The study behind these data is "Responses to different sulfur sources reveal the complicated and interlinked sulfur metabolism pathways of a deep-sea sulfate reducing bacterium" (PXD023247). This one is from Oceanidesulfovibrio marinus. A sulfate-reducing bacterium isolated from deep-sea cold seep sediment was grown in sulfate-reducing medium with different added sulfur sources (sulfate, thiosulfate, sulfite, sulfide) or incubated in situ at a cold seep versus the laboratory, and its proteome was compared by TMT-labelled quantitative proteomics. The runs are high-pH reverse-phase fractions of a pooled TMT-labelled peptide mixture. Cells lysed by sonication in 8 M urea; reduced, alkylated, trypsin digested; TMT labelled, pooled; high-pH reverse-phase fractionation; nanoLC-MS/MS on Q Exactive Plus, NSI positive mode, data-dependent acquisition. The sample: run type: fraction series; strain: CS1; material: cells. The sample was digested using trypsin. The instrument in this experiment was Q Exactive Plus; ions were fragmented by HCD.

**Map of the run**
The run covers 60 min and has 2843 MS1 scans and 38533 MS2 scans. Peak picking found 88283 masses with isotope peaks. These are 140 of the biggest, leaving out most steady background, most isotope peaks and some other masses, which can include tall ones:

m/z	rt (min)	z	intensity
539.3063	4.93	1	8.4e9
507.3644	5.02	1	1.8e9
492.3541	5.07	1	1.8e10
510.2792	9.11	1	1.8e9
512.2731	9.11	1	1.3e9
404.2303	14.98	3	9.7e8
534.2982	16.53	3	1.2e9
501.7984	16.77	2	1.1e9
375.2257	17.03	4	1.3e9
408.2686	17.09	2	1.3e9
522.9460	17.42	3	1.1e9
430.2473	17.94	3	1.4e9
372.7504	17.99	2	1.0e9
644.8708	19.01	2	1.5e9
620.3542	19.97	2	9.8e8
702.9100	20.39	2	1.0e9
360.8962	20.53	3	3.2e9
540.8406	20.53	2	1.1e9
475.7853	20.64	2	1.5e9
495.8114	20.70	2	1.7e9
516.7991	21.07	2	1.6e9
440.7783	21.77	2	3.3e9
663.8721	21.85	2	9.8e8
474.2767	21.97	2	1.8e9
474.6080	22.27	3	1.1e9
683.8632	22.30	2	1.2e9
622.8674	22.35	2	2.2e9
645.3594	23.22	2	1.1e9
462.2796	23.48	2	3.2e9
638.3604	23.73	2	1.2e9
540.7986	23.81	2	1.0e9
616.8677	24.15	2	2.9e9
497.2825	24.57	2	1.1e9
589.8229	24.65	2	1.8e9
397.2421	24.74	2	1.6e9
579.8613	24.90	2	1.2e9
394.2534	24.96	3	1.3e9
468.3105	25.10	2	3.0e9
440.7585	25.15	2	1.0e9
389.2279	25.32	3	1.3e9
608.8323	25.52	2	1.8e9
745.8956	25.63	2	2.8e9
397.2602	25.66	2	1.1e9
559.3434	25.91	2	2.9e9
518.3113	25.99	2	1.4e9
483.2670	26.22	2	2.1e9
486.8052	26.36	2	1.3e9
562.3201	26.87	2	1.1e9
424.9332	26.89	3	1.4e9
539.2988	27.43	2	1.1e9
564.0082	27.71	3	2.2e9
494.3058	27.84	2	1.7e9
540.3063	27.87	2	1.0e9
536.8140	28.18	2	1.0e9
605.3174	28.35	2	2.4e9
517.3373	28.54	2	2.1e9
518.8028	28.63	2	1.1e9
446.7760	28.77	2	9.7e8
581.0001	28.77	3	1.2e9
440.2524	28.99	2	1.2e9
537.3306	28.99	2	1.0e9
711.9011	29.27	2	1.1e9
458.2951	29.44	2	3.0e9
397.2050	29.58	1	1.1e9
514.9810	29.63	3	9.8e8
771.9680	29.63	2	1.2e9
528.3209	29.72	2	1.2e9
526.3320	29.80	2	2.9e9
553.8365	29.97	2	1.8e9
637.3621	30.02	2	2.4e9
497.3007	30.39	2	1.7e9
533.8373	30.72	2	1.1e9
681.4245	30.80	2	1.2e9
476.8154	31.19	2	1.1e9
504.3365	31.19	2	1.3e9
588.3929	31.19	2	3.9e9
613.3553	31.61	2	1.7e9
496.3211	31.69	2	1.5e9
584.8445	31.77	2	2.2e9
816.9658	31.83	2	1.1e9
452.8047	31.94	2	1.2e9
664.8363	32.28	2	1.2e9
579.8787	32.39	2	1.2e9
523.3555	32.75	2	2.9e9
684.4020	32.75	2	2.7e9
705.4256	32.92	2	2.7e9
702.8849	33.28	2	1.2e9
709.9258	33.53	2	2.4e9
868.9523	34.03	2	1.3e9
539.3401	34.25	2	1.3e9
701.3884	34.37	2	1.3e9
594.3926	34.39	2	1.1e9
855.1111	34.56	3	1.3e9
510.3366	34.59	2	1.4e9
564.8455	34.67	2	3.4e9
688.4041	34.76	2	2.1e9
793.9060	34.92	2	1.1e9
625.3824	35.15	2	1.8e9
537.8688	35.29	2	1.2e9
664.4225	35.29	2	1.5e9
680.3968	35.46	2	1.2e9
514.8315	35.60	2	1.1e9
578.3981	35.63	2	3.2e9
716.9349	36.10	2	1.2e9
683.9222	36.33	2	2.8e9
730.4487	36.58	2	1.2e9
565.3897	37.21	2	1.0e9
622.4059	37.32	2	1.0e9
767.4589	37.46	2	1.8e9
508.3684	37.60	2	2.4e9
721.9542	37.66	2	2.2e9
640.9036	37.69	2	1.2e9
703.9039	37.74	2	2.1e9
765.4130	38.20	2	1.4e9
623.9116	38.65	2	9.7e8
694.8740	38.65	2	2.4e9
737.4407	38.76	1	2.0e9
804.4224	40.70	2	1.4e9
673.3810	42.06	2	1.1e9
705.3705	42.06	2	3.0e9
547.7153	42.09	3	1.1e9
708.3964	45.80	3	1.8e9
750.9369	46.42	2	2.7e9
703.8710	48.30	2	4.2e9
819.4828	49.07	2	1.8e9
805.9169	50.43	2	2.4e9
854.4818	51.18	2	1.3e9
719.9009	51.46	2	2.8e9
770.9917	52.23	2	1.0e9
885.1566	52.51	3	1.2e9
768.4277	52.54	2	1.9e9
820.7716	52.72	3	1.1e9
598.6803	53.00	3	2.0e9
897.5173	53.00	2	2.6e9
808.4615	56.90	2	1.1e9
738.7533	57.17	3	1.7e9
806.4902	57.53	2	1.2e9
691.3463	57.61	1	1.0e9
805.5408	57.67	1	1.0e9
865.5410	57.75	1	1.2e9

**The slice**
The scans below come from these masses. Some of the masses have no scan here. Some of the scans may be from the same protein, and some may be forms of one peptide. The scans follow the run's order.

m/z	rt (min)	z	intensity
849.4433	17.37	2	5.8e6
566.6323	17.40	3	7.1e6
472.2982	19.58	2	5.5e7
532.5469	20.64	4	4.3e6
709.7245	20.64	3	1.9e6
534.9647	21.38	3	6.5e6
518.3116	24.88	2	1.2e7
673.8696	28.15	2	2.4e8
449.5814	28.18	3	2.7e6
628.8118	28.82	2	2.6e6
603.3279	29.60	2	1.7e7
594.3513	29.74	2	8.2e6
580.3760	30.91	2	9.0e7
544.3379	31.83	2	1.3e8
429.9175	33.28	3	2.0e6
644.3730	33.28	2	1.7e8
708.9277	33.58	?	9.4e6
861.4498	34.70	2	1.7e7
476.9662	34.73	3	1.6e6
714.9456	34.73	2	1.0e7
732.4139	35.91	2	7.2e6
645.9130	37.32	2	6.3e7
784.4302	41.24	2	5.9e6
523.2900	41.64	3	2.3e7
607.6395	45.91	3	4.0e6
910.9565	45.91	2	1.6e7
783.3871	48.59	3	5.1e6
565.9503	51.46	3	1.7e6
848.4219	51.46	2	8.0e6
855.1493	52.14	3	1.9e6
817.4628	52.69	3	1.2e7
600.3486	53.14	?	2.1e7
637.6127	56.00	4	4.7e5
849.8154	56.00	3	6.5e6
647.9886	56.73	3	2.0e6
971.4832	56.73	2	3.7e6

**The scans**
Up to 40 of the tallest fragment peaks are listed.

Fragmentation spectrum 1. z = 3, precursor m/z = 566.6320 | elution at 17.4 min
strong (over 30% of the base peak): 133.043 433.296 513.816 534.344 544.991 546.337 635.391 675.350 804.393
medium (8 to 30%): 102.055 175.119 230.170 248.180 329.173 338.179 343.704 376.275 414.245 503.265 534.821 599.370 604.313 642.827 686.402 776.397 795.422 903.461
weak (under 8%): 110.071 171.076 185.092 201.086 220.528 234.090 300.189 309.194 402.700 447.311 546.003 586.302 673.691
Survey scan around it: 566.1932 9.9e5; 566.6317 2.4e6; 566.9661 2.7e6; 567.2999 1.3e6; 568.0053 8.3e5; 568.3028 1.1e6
Ranked matches:
#1 (+229.16)-TGDTAEVC(+57.02)TTGK(+229.16): 0.99
Source protein: Diaminopimelate epimerase (dapF, A0A6P1ZCQ3)
Fragment annotation: 102.055 immonium E, 133.043 immonium C(cam), 201.086 int AE, 230.170 cleaved tag, 309.194 y4-H2O++, 376.275 y1, 433.296 y2, 503.265 b3, 534.344 y3, 586.302 b4-H2O, 604.313 b4, 635.391 y4, 675.350 b5, 776.397 a6, 795.422 y5, 804.393 b6, 903.461 b7

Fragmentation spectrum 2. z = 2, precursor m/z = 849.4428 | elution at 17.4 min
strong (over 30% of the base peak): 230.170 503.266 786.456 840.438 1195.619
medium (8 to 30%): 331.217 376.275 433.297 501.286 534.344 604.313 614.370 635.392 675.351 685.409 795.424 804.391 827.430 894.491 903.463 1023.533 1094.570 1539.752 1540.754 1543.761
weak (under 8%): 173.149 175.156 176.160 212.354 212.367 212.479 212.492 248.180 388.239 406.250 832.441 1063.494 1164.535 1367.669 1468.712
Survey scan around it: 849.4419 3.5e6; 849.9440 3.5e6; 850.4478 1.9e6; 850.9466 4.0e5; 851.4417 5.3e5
Same neutral mass as scan 1, in a different charge state and at about the same time. Recurring here: that scan's b5, b6, b7, y1, y2, y3, y4 and y5.
Ranked matches:
#1 (+229.16)-TGDTAEVC(+57.02)TTGK(+229.16): 0.99
Source protein: Diaminopimelate epimerase (dapF, A0A6P1ZCQ3)
Fragment annotation: 230.170 cleaved tag, 331.217 b1, 376.275 y1, 388.239 b2, 433.297 y2, 503.266 b3, 534.344 y3, 604.313 b4, 635.392 y4, 675.351 b5, 795.424 y5, 804.391 b6, 840.438 precursor-H2O++, 894.491 y6, 903.463 b7, 1023.533 y7, 1063.494 b8, 1094.570 y8, 1164.535 b9, 1195.619 y9, 1367.669 y11

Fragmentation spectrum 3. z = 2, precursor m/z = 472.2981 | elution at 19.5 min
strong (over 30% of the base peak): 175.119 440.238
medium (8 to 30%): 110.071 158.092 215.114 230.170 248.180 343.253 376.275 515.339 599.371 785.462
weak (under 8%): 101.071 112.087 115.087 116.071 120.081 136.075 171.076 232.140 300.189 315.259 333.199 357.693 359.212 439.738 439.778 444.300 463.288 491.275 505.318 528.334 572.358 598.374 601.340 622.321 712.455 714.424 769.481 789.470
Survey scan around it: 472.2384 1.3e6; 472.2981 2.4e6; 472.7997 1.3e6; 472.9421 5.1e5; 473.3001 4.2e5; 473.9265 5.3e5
Ranked matches:
#1 (+229.16)-ALNALGR: 0.50
#2 (+229.16)-LANALGR: 0.10
These differ by one swap of neighbours.
Source protein: 16S rRNA (Guanine(966)-N(2))-methyltransferase RsmD (rsmD, A0ABX6NAC2), if the peptide is right
Fragment annotation, assuming the first: 112.087 immonium R-NH3, 158.092 y1-NH3, 175.119 y1, 215.114 y2-NH3, 230.170 cleaved tag, 232.140 y2, 463.288 precursor-H2O++, 528.334 b3, 599.371 b4, 712.455 b5, 769.481 b6

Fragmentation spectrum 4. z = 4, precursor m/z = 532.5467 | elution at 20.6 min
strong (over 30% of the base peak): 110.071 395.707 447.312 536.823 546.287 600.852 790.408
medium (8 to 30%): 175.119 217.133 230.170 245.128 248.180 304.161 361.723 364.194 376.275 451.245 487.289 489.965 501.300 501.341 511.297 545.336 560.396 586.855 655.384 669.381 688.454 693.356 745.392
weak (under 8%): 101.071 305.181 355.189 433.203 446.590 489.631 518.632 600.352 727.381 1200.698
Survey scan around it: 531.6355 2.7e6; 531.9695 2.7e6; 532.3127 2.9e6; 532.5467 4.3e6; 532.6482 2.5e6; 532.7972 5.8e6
Ranked matches:
#1 (+229.16)-K(+229.16)QEEVQHPFLEER: 0.99
Source protein: CRISPR-associated endonuclease Cas1 (cas1c, A0ABX6NJ86)
Fragment annotation: 101.071 immonium Q, 110.071 immonium H, 175.119 y1, 217.133 int PF-CO, 230.170 cleaved tag, 245.128 int PF, 304.161 y2, 395.707 y6++, 433.203 y3, 446.590 b7+++, 487.289 b4++, 536.823 b5++, 546.287 y4, 600.852 b6++, 669.381 b7++, 693.356 y5, 790.408 y6, 1200.698 b6

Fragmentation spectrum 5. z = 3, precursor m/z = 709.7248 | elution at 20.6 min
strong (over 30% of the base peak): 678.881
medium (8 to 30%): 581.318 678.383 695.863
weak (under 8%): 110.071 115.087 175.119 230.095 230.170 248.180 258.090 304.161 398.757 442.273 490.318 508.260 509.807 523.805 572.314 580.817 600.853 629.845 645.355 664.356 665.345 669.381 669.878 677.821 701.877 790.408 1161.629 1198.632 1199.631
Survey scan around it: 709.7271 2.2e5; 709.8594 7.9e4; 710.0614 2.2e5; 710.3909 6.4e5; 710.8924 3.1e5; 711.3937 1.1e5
The same neutral mass as scan 4, in a different charge state and at about the same time. Recurring here: scan 4's b6++, b7++, y1, y2 and y6.
Ranked matches:
#1 (+229.16)-K(+229.16)QEEVQHPFLEER: 0.90
Source protein: CRISPR-associated endonuclease Cas1 (cas1c, A0ABX6NJ86)
Fragment annotation: 110.071 immonium H, 175.119 y1, 230.170 cleaved tag, 304.161 y2, 600.853 b6++, 669.381 b7++, 790.408 y6

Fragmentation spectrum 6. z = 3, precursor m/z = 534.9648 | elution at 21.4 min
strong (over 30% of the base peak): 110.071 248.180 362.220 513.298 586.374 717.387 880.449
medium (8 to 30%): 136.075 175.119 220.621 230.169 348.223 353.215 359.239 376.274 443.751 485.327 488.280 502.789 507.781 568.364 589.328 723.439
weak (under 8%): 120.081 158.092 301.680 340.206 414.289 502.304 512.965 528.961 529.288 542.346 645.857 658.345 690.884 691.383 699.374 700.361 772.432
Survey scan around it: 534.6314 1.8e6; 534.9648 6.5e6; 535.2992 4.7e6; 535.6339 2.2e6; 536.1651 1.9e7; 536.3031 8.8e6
Ranked matches:
#1 (+229.16)-ALATHYQTEALR: 0.99
Source protein: Peptide chain release factor 1 (prfA, A0ABX6NIM8)
Fragment annotation: 110.071 immonium H, 136.075 immonium Y, 158.092 y1-NH3, 175.119 y1, 230.169 cleaved tag, 353.215 b5-H2O++, 359.239 y3, 362.220 b5++, 414.289 b2, 443.751 b6++, 485.327 b3, 488.280 y4, 507.781 b7++, 528.961 precursor-H2O+++, 529.288 precursor-NH3+++, 568.364 b4-H2O, 586.374 b4, 589.328 y5, 658.345 b10++, 699.374 y6-H2O, 700.361 y6-NH3, 717.387 y6, 723.439 b5, 880.449 y7

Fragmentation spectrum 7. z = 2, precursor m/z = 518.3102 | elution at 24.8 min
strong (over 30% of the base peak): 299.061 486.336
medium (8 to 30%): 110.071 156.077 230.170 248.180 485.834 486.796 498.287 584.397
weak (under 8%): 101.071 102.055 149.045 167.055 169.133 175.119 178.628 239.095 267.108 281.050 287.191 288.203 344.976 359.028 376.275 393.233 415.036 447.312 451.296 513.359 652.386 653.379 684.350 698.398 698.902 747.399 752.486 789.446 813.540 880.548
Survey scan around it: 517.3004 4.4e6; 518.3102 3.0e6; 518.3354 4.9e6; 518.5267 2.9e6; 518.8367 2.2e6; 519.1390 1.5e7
Ranked matches:
#1 (+229.16)-IGLAPAQH: 0.98
Source protein: Diaminopimelate epimerase (dapF, A0A6P1ZCQ3)
Fragment annotation: 101.071 immonium Q, 110.071 immonium H, 156.077 y1, 230.170 cleaved tag, 267.108 y2-NH3, 513.359 b3, 584.397 b4, 752.486 b6, 880.548 b7

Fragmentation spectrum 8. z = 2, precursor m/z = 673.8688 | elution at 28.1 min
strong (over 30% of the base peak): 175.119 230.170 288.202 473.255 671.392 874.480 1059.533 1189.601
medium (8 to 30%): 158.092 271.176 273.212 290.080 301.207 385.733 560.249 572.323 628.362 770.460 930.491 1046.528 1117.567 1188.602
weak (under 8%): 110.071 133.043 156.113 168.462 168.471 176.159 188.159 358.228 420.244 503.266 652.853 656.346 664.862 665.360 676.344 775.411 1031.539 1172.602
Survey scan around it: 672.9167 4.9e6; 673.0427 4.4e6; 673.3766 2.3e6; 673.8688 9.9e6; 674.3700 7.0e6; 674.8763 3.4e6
Ranked matches:
#1 (+229.16)-AGDVVVC(+57.02)EIR: 0.99
Source protein: Cupin domain-containing protein (E8L03_16745, A0ABX6NII9)
Fragment annotation: 133.043 immonium C(cam), 158.092 y1-NH3, 175.119 y1, 230.170 cleaved tag, 271.176 y2-NH3, 273.212 a1, 288.202 y2, 290.080 int C(+57.02)E, 301.207 b1, 358.228 b2, 473.255 b3, 560.249 y4-NH3, 572.323 b4, 664.862 precursor-H2O++, 665.360 precursor-NH3++, 671.392 b5, 676.344 y5, 770.460 b6, 775.411 y6, 874.480 y7, 930.491 b7, 1031.539 a8, 1046.528 y9, 1059.533 b8

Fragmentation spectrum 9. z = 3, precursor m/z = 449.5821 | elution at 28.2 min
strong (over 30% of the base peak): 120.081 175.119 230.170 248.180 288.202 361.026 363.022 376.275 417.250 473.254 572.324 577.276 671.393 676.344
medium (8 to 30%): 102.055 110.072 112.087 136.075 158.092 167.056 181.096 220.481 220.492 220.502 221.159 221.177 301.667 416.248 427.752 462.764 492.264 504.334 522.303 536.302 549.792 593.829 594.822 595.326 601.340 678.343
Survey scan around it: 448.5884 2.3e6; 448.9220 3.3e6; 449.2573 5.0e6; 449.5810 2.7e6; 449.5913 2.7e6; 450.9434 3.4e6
The same neutral mass as scan 8, at another charge and at about the same time. The peaks in common include that scan's b3, b4, b5, y1, y2 and y5.
Ranked matches:
#1 (+229.16)-AGDVVVC(+57.02)EIR: 0.99
Source protein: Cupin domain-containing protein (E8L03_16745, A0ABX6NII9)
Fragment annotation: 102.055 immonium E, 112.087 immonium R-NH3, 158.092 y1-NH3, 175.119 y1, 230.170 cleaved tag, 288.202 y2, 473.254 b3, 572.324 b4, 577.276 y4, 671.393 b5, 676.344 y5

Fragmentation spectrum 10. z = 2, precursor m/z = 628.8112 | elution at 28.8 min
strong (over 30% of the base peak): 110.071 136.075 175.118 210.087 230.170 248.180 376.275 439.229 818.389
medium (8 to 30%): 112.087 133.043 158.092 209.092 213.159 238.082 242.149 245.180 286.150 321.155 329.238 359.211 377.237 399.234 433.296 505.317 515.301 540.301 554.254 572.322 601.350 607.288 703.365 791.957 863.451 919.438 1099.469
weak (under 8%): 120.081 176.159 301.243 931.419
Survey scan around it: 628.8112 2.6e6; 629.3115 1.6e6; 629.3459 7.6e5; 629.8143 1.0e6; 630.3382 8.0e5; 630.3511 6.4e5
Ranked matches:
#1 (+229.16)-FYYN(+0.98)TYR: 0.99
Source protein: Glycogen synthase (glgA, A0ABX6NBJ3)
Fragment annotation: 112.087 immonium R-NH3, 120.081 immonium F, 136.075 immonium Y, 158.092 y1-NH3, 175.118 y1, 230.170 cleaved tag, 321.155 y2-NH3, 377.237 b1, 439.229 y3, 540.301 b2, 554.254 y4, 703.365 b3, 818.389 b4, 919.438 b5

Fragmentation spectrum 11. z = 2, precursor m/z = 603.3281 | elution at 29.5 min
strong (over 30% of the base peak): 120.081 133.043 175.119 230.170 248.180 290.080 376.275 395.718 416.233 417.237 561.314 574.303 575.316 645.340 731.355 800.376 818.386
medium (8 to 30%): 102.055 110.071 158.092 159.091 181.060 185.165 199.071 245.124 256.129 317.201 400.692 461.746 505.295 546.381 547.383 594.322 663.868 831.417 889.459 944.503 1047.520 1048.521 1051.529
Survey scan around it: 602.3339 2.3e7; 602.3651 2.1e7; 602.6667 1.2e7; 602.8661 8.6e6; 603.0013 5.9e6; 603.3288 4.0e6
Ranked matches:
#1 (+229.16)-SNVDWLSR: 0.98
Source protein: Protein translocase subunit SecY (secY, A0A6P1ZH25)
Fragment annotation: 158.092 y1-NH3, 159.091 immonium W, 175.119 y1, 230.170 cleaved tag, 245.124 y2-NH3, 317.201 b1, 561.314 y4, 594.322 precursor-H2O++, 645.340 b4, 831.417 b5, 889.459 y7, 944.503 b6

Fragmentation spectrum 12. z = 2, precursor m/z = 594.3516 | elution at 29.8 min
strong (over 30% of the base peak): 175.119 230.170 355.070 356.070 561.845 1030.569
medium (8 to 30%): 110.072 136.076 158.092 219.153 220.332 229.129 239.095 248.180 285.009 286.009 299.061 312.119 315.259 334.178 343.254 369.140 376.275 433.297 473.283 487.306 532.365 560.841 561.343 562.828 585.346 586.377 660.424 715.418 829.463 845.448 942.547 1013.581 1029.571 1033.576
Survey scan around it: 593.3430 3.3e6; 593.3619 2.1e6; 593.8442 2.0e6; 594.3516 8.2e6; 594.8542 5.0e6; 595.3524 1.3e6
Ranked matches:
#1 (+229.16)-LSGVENLAR: 0.99
Source protein: Protein translocase subunit SecY (secY, A0A6P1ZH25)
Fragment annotation: 158.092 y1-NH3, 175.119 y1, 229.129 y2-NH3, 230.170 cleaved tag, 315.259 a1, 343.254 b1, 473.283 y4, 487.306 b3, 585.346 precursor-H2O++, 586.377 b4, 715.418 b5, 829.463 b6, 845.448 y8, 942.547 b7, 1013.581 b8

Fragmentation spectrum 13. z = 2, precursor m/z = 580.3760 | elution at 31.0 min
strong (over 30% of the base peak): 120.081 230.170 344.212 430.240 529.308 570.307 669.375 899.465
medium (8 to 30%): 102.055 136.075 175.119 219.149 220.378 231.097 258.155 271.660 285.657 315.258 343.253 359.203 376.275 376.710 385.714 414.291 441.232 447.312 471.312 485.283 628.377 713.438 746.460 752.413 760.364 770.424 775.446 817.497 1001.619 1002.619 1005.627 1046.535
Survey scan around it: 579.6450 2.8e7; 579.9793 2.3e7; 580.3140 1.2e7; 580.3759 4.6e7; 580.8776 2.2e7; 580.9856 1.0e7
Ranked matches:
#1 (+229.16)-LAGIEAK(+229.16): 0.98
Source protein: Peptide chain release factor 1 (prfA, A0ABX6NIM8)
Fragment annotation: 102.055 immonium E, 230.170 cleaved tag, 315.258 a1, 343.253 b1, 376.275 y1, 414.291 b2, 447.312 y2, 471.312 b3, 713.438 b5, 746.460 y5, 817.497 y6

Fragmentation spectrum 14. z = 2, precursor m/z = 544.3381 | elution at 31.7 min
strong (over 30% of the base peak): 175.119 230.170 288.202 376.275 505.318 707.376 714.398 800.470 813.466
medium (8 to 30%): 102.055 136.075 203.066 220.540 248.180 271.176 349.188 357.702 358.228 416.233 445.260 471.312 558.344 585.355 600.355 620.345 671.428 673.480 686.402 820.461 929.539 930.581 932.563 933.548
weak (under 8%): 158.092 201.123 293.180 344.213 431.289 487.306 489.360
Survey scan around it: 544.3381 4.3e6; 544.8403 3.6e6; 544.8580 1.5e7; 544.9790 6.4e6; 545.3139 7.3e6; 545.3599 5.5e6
Ranked matches:
#1 (+229.16)-NTILEIR: 0.99
Source protein: Peptide chain release factor 1 (prfA, A0ABX6NIM8)
Fragment annotation: 102.055 immonium E, 158.092 y1-NH3, 175.119 y1, 230.170 cleaved tag, 271.176 y2-NH3, 288.202 y2, 344.213 b1, 445.260 b2, 558.344 b3, 671.428 b4, 800.470 b5
Likely also present: (+229.16)-QINEVLSDEK(+229.16), charge 3, m/z 544.98; its peaks: 376.275 y1, 471.312 b2, 505.318 y2, 585.355 b3, 620.345 y3, 707.376 y4, 714.398 b4, 813.466 b5, 820.461 y5

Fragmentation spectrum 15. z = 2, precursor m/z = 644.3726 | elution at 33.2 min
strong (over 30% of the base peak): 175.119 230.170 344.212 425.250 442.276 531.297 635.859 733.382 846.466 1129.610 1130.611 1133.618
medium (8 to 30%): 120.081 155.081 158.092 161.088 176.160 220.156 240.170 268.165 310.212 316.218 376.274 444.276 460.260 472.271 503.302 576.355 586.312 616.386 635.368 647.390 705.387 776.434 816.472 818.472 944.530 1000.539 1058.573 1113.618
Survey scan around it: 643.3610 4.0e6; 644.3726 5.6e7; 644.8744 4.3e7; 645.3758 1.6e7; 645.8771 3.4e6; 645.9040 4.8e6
Ranked matches:
#1 (+229.16)-NQGGFIPGIR: 0.99
Source protein: Protein translocase subunit SecY (secY, A0A6P1ZH25)
Fragment annotation: 120.081 immonium F, 155.081 int PG, 158.092 y1-NH3, 175.119 y1, 230.170 cleaved tag, 268.165 int IPG, 316.218 a1, 344.212 b1, 425.250 y4-NH3, 442.276 y4, 444.276 a2, 472.271 b2, 586.312 b4, 635.368 precursor-H2O++, 635.859 precursor-NH3++, 705.387 a5, 733.382 b5, 816.472 y8, 818.472 a6, 846.466 b6, 944.530 y9, 1000.539 b8, 1113.618 b9

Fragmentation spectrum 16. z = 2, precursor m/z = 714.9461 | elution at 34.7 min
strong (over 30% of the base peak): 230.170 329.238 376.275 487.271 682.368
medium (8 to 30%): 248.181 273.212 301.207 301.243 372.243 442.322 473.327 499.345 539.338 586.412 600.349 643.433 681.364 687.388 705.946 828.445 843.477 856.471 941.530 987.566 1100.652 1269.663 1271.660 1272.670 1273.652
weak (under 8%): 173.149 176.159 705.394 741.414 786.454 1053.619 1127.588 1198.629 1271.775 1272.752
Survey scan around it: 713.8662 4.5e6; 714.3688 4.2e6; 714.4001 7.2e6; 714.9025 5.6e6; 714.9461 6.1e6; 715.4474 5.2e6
Ranked matches:
#1 (+229.16)-VLGTDAGPIK(+229.16): 0.99
Source protein: Diaminopimelate epimerase (dapF, A0A6P1ZCQ3)
Fragment annotation: 230.170 cleaved tag, 301.243 a1, 329.238 b1, 376.275 y1, 442.322 b2, 499.345 b3, 586.412 y3, 643.433 y4, 705.946 precursor-H2O++, 786.454 b6, 843.477 b7, 987.566 y8, 1053.619 b9, 1100.652 y9

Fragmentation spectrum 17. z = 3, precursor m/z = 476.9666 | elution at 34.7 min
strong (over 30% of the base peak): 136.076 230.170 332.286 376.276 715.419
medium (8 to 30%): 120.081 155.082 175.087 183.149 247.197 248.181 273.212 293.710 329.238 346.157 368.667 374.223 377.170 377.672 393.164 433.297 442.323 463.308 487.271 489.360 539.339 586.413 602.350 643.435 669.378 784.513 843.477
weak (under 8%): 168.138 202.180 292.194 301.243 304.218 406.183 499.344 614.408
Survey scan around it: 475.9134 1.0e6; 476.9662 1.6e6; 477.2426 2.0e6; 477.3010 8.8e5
Same neutral mass as scan 16, in a different charge state and at about the same time. Shared peaks include scan 16's b1, b2, b3, b7, y1, y3 and y4.
Ranked matches:
#1 (+229.16)-VLGTDAGPIK(+229.16): 0.99
Source protein: Diaminopimelate epimerase (dapF, A0A6P1ZCQ3)
Fragment annotation: 230.170 cleaved tag, 293.710 y3++, 301.243 a1, 329.238 b1, 376.276 y1, 442.323 b2, 489.360 y2, 499.344 b3, 586.413 y3, 643.435 y4, 715.419 b5, 843.477 b7

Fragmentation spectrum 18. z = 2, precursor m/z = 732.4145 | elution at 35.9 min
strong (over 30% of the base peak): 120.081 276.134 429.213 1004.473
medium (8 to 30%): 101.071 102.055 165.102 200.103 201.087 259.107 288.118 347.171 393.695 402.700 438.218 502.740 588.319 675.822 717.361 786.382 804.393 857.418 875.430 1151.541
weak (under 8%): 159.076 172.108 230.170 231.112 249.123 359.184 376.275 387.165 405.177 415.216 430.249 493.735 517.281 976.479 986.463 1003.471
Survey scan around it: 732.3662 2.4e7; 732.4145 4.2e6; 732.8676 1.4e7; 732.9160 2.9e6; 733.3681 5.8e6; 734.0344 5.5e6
Ranked matches:
#1 (+229.16)-ILQMEEDK(+229.16): 0.60
Source protein: Peptide chain release factor 1 (prfA, A0ABX6NIM8), if the peptide is right
Fragment annotation: 101.071 immonium Q, 102.055 immonium E, 230.170 cleaved tag, 376.275 y1

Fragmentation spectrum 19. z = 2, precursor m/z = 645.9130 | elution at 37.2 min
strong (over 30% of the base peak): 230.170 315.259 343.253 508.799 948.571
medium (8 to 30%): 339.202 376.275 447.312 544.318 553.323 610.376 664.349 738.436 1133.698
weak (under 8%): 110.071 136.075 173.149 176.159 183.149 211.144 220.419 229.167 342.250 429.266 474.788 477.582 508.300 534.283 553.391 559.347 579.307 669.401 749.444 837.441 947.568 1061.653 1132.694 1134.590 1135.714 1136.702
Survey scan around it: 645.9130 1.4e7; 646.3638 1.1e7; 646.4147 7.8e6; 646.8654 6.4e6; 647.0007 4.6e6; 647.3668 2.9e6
Ranked matches:
#1 (+229.16)-IPIQYAK(+229.16): 0.99
Source protein: Protein translocase subunit SecY (secY, A0A6P1ZH25)
Fragment annotation: 136.075 immonium Y, 183.149 int PI-CO, 211.144 int PI, 230.170 cleaved tag, 315.259 a1, 339.202 int PIQ, 343.253 b1, 376.275 y1, 447.312 y2, 474.788 y6++, 553.391 b3, 610.376 y3, 738.436 y4, 948.571 y6

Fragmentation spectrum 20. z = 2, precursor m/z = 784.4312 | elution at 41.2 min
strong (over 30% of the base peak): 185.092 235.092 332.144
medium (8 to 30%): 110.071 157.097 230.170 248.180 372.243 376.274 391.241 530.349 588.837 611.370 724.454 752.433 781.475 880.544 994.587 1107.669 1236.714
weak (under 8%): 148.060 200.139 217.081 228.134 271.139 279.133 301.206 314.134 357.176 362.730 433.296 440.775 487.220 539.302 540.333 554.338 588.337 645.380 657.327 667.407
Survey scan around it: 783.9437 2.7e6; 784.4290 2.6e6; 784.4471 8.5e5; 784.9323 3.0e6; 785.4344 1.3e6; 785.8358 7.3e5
Ranked matches:
#1 (+229.16)-AAPAALGVNIEPSE: 0.99
Source protein: ABC transporter permease (E8L03_08360, A0ABX6NEC4)
Fragment annotation: 148.060 y1, 157.097 int GV, 185.092 int PS, 200.139 int NI-CO, 217.081 y2-H2O, 228.134 int NI, 230.170 cleaved tag, 235.092 y2, 271.139 int GVN, 301.206 b1, 314.134 y3-H2O, 332.144 y3, 357.176 int NIE, 372.243 b2, 540.333 b4, 611.370 b5, 724.454 b6, 781.475 b7, 880.544 b8, 994.587 b9, 1107.669 b10, 1236.714 b11

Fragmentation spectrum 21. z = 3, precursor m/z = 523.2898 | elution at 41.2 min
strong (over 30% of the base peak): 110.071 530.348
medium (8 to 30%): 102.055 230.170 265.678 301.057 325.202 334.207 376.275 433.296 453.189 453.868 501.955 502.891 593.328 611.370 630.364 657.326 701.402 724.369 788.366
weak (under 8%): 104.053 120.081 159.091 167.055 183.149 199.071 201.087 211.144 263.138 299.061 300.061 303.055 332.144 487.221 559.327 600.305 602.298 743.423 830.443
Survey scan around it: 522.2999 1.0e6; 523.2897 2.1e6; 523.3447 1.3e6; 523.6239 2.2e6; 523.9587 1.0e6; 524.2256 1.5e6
Ranked matches:
#1 (+229.16)-AAPAALGVNIEPSE: 0.60
Source protein: ABC transporter permease (E8L03_08360, A0ABX6NEC4), if the peptide is right
Fragment annotation: 102.055 immonium E, 230.170 cleaved tag, 332.144 y3, 611.370 b5

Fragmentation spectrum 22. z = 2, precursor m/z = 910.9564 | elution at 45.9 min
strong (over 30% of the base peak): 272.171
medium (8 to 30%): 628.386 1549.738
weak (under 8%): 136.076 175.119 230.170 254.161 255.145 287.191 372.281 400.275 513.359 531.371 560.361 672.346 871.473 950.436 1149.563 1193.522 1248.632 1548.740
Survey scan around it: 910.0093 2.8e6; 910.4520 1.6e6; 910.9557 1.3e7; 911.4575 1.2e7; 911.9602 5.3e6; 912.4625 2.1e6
Ranked matches:
#1 (+229.16)-GILN(+0.98)GADYDVWDPR: 0.99
Source protein: Glycogen synthase (glgA, A0ABX6NBJ3)
Fragment annotation: 136.076 immonium Y, 175.119 y1, 230.170 cleaved tag, 254.161 y2-H2O, 255.145 y2-NH3, 272.171 y2, 287.191 b1, 372.281 a2, 400.275 b2, 513.359 b3, 628.386 b4, 672.346 y5, 871.473 b7, 950.436 y7, 1149.563 b9, 1193.522 y10, 1248.632 b10, 1549.738 b12

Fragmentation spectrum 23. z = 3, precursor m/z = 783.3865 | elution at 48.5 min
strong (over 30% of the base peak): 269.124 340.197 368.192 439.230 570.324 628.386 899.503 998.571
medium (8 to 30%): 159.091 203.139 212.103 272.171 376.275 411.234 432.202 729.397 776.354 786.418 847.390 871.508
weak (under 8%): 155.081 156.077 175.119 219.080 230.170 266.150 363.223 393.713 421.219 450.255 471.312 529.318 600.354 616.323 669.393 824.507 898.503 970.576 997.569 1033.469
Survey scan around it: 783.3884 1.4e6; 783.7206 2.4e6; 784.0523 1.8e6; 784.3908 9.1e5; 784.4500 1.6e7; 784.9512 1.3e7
Ranked matches:
#1 (+229.16)-ELGVPVSAM(+15.99)ADWAC(+57.02)AIC(+57.02)PR: 0.99
Source protein: Diaminopimelate epimerase (dapF, A0A6P1ZCQ3)
Fragment annotation: 159.091 immonium W, 175.119 y1, 230.170 cleaved tag, 272.171 y2, 432.202 y3, 529.318 b3, 616.323 y5, 628.386 b4, 776.354 y6, 824.507 b6, 847.390 y7, 1033.469 y8

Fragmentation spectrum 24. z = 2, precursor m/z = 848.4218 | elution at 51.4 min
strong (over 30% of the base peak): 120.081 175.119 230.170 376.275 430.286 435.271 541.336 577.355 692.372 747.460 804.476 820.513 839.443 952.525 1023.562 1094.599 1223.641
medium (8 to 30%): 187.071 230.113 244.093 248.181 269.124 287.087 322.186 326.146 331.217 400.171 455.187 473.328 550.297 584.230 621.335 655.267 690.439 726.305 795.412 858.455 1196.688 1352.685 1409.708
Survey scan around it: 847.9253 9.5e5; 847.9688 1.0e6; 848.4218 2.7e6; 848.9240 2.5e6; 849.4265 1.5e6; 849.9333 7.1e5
Ranked matches:
#1 AGTGGEEAALFAADLFR: 0.99
Source protein: Peptide chain release factor 1 (prfA, A0ABX6NIM8)
Fragment annotation: 120.081 immonium F, 175.119 y1, 187.071 int GE, 230.113 b3, 244.093 int GGE, 269.124 b4-H2O, 322.186 y2, 326.146 b5-H2O, 435.271 y3, 455.187 b6-H2O, 550.297 y4, 584.230 b7-H2O, 621.335 y5, 655.267 b8-H2O, 692.372 y6, 726.305 b9-H2O, 839.443 y7, 952.525 y8, 1023.562 y9, 1094.599 y10, 1223.641 y11, 1352.685 y12, 1409.708 y13

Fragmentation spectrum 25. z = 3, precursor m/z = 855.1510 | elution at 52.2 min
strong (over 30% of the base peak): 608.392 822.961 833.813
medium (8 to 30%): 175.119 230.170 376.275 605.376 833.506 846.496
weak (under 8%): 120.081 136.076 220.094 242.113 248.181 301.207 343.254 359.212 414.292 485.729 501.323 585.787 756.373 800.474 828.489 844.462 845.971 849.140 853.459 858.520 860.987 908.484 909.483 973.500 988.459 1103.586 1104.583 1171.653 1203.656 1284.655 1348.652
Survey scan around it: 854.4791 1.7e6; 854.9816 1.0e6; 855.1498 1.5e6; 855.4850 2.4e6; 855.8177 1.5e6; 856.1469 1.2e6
Ranked matches:
#1 (+229.16)-ELGLSDELM(+15.99)DK(+229.16)PVLGFIGR: 0.90
Source protein: Glycogen synthase (glgA, A0ABX6NBJ3)
Fragment annotation: 120.081 immonium F, 175.119 y1, 230.170 cleaved tag, 359.212 b1, 501.323 a3, 608.392 y9++, 833.813 precursor-CH4SO+++, 844.462 b6, 849.140 precursor-H2O+++, 853.459 b11++, 858.520 y8, 909.483 y14-NH3++, 973.500 b7, 1284.655 b10-CH4SO, 1348.652 b10

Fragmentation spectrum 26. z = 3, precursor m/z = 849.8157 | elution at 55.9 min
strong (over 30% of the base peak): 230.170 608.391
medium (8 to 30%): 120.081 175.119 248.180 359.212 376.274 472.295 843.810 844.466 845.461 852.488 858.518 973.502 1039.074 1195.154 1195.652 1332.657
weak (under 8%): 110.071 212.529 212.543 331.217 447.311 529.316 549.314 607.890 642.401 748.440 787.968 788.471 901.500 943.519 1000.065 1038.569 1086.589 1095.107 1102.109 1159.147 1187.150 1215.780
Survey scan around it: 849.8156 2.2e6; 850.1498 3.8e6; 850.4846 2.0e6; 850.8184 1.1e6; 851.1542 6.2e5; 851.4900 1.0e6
Against scan 25, the neutral mass is about 16.01 Da lighter. Shared peaks include that scan's b1, b6, b7, y1, y8 and y9++. Moved by the same mass, divided by the ion's charge: that scan's b10 to 1332.657, b11++ to 845.461.
Ranked matches:
#1 (+229.16)-ELGLSDELMDK(+229.16)PVLGFIGR: 0.99
Source protein: Glycogen synthase (glgA, A0ABX6NBJ3)
Fragment annotation: 120.081 immonium F, 175.119 y1, 230.170 cleaved tag, 331.217 a1, 359.212 b1, 472.295 b2, 529.316 b3, 549.314 y5, 608.391 y9++, 642.401 b4, 787.968 y12++, 788.471 y12++ M+1, 843.810 precursor-H2O+++, 844.466 b6, 845.461 b11++, 852.488 y13++, 858.518 y8, 943.519 b13++, 973.502 b7, 1000.065 b14++, 1038.569 y17++, 1039.074 y17++ M+1, 1086.589 b8, 1095.107 y18++, 1102.109 b16++, 1187.150 b18++, 1215.780 y9, 1332.657 b10

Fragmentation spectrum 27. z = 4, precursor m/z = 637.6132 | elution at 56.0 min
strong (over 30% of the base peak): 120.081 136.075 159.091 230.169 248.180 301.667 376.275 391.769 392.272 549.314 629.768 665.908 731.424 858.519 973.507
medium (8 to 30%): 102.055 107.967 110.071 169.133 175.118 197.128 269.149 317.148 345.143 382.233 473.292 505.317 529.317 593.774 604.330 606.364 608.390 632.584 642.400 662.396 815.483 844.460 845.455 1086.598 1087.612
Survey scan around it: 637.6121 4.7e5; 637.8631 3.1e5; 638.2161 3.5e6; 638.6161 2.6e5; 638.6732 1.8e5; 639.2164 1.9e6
The same neutral mass as scan 26, in a different charge state and at about the same time. Shared peaks include scan 26's b4, b6, b7, b11++, y1, y5, y8 and y9++.
Ranked matches:
#1 (+229.16)-ELGLSDELMDK(+229.16)PVLGFIGR: 0.99
Source protein: Glycogen synthase (glgA, A0ABX6NBJ3)
Fragment annotation: 102.055 immonium E, 120.081 immonium F, 175.118 y1, 230.169 cleaved tag, 529.317 b3, 549.314 y5, 604.330 int MDK(+229.16), 608.390 y9++, 642.400 b4, 662.396 y6, 665.908 y10++, 731.424 y11++, 844.460 b6, 845.455 b11++, 858.519 y8, 973.507 b7

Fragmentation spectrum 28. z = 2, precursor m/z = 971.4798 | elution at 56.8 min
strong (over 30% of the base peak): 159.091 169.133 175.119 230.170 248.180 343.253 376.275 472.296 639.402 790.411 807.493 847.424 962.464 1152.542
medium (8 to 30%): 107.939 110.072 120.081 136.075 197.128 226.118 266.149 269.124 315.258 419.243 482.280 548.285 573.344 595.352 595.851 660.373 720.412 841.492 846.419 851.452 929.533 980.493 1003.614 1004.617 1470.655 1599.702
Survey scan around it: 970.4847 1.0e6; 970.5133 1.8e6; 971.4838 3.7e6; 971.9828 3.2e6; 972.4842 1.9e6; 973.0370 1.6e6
Ranked matches:
#1 (+229.16)-LETFMEGDLEEMIR: 0.99
Source protein: Peptide chain release factor 1 (prfA, A0ABX6NIM8)
Fragment annotation: 120.081 immonium F, 175.119 y1, 230.170 cleaved tag, 315.258 a1, 343.253 b1, 419.243 y3, 472.296 b2, 548.285 y4, 573.344 b3, 720.412 b4, 790.411 y6, 851.452 b5, 962.464 y8, 980.493 b6, 1152.542 b8, 1470.655 y12, 1599.702 y13

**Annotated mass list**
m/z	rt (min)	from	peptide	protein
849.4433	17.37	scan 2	(+229.16)-TGDTAEVC(+57.02)TTGK(+229.16)	dapF
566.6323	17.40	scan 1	(+229.16)-TGDTAEVC(+57.02)TTGK(+229.16)	dapF
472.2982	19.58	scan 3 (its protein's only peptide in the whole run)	(+229.16)-ALNALGR (uncertain)	rsmD, if the peptide is right (rests on one peptide)
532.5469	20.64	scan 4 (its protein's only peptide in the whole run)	(+229.16)-K(+229.16)QEEVQHPFLEER	cas1c (rests on one peptide)
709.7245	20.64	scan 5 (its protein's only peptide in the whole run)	(+229.16)-K(+229.16)QEEVQHPFLEER	cas1c (rests on one peptide)
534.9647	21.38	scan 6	(+229.16)-ALATHYQTEALR	prfA
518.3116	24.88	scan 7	(+229.16)-IGLAPAQH	dapF
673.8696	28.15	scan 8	(+229.16)-AGDVVVC(+57.02)EIR	Cupin domain-containing protein (A0ABX6NII9)
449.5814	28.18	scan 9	(+229.16)-AGDVVVC(+57.02)EIR	Cupin domain-containing protein (A0ABX6NII9)
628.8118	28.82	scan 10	(+229.16)-FYYN(+0.98)TYR	glgA
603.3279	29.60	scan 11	(+229.16)-SNVDWLSR	secY
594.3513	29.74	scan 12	(+229.16)-LSGVENLAR	secY
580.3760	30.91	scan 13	(+229.16)-LAGIEAK(+229.16)	prfA
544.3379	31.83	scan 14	(+229.16)-NTILEIR	prfA
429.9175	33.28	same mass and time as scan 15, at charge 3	(+229.16)-NQGGFIPGIR	secY
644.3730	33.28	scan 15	(+229.16)-NQGGFIPGIR	secY
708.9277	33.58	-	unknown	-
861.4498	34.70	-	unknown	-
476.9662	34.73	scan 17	(+229.16)-VLGTDAGPIK(+229.16)	dapF
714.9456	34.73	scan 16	(+229.16)-VLGTDAGPIK(+229.16)	dapF
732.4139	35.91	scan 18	(+229.16)-ILQMEEDK(+229.16) (uncertain)	prfA, if the peptide is right
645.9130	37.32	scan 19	(+229.16)-IPIQYAK(+229.16)	secY
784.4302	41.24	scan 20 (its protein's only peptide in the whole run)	(+229.16)-AAPAALGVNIEPSE	ABC transporter permease (A0ABX6NEC4) (rests on one peptide)
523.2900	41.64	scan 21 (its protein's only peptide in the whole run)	(+229.16)-AAPAALGVNIEPSE (uncertain)	ABC transporter permease (A0ABX6NEC4), if the peptide is right (rests on one peptide)
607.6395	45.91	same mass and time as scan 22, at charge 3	(+229.16)-GILN(+0.98)GADYDVWDPR	glgA
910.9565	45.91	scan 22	(+229.16)-GILN(+0.98)GADYDVWDPR	glgA
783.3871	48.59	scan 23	(+229.16)-ELGVPVSAM(+15.99)ADWAC(+57.02)AIC(+57.02)PR	dapF
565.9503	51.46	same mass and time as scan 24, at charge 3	AGTGGEEAALFAADLFR	prfA
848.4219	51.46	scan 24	AGTGGEEAALFAADLFR	prfA
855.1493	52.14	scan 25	(+229.16)-ELGLSDELM(+15.99)DK(+229.16)PVLGFIGR	glgA
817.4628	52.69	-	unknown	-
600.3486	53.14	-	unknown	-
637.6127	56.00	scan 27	(+229.16)-ELGLSDELMDK(+229.16)PVLGFIGR	glgA
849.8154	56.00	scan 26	(+229.16)-ELGLSDELMDK(+229.16)PVLGFIGR	glgA
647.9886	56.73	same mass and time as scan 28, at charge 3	(+229.16)-LETFMEGDLEEMIR	prfA
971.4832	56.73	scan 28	(+229.16)-LETFMEGDLEEMIR	prfA

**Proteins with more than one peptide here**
- Scans 1, 2, 7, 16, 17 and 23: 4 peptides of Diaminopimelate epimerase (dapF, A0A6P1ZCQ3). These scans cover residues 15-33, 85-102 and 223-234 of its 269 residues.
- Scans 6, 13, 14, 24 and 28: 5 peptides of Peptide chain release factor 1 (prfA, A0ABX6NIM8). These scans cover residues 5-11, 108-131 and 326-351 of its 357 residues. Scan 18 may belong here too.
- Scans 10, 22, 25, 26 and 27: 3 peptides of Glycogen synthase (glgA, A0ABX6NBJ3). These scans cover residues 101-107, 253-266 and 293-311 of its 486 residues.
- Scans 11, 12, 15 and 19: 4 peptides of Protein translocase subunit SecY (secY, A0A6P1ZH25). These scans cover residues 3-11, 243-249, 293-300 and 343-352 of its 436 residues.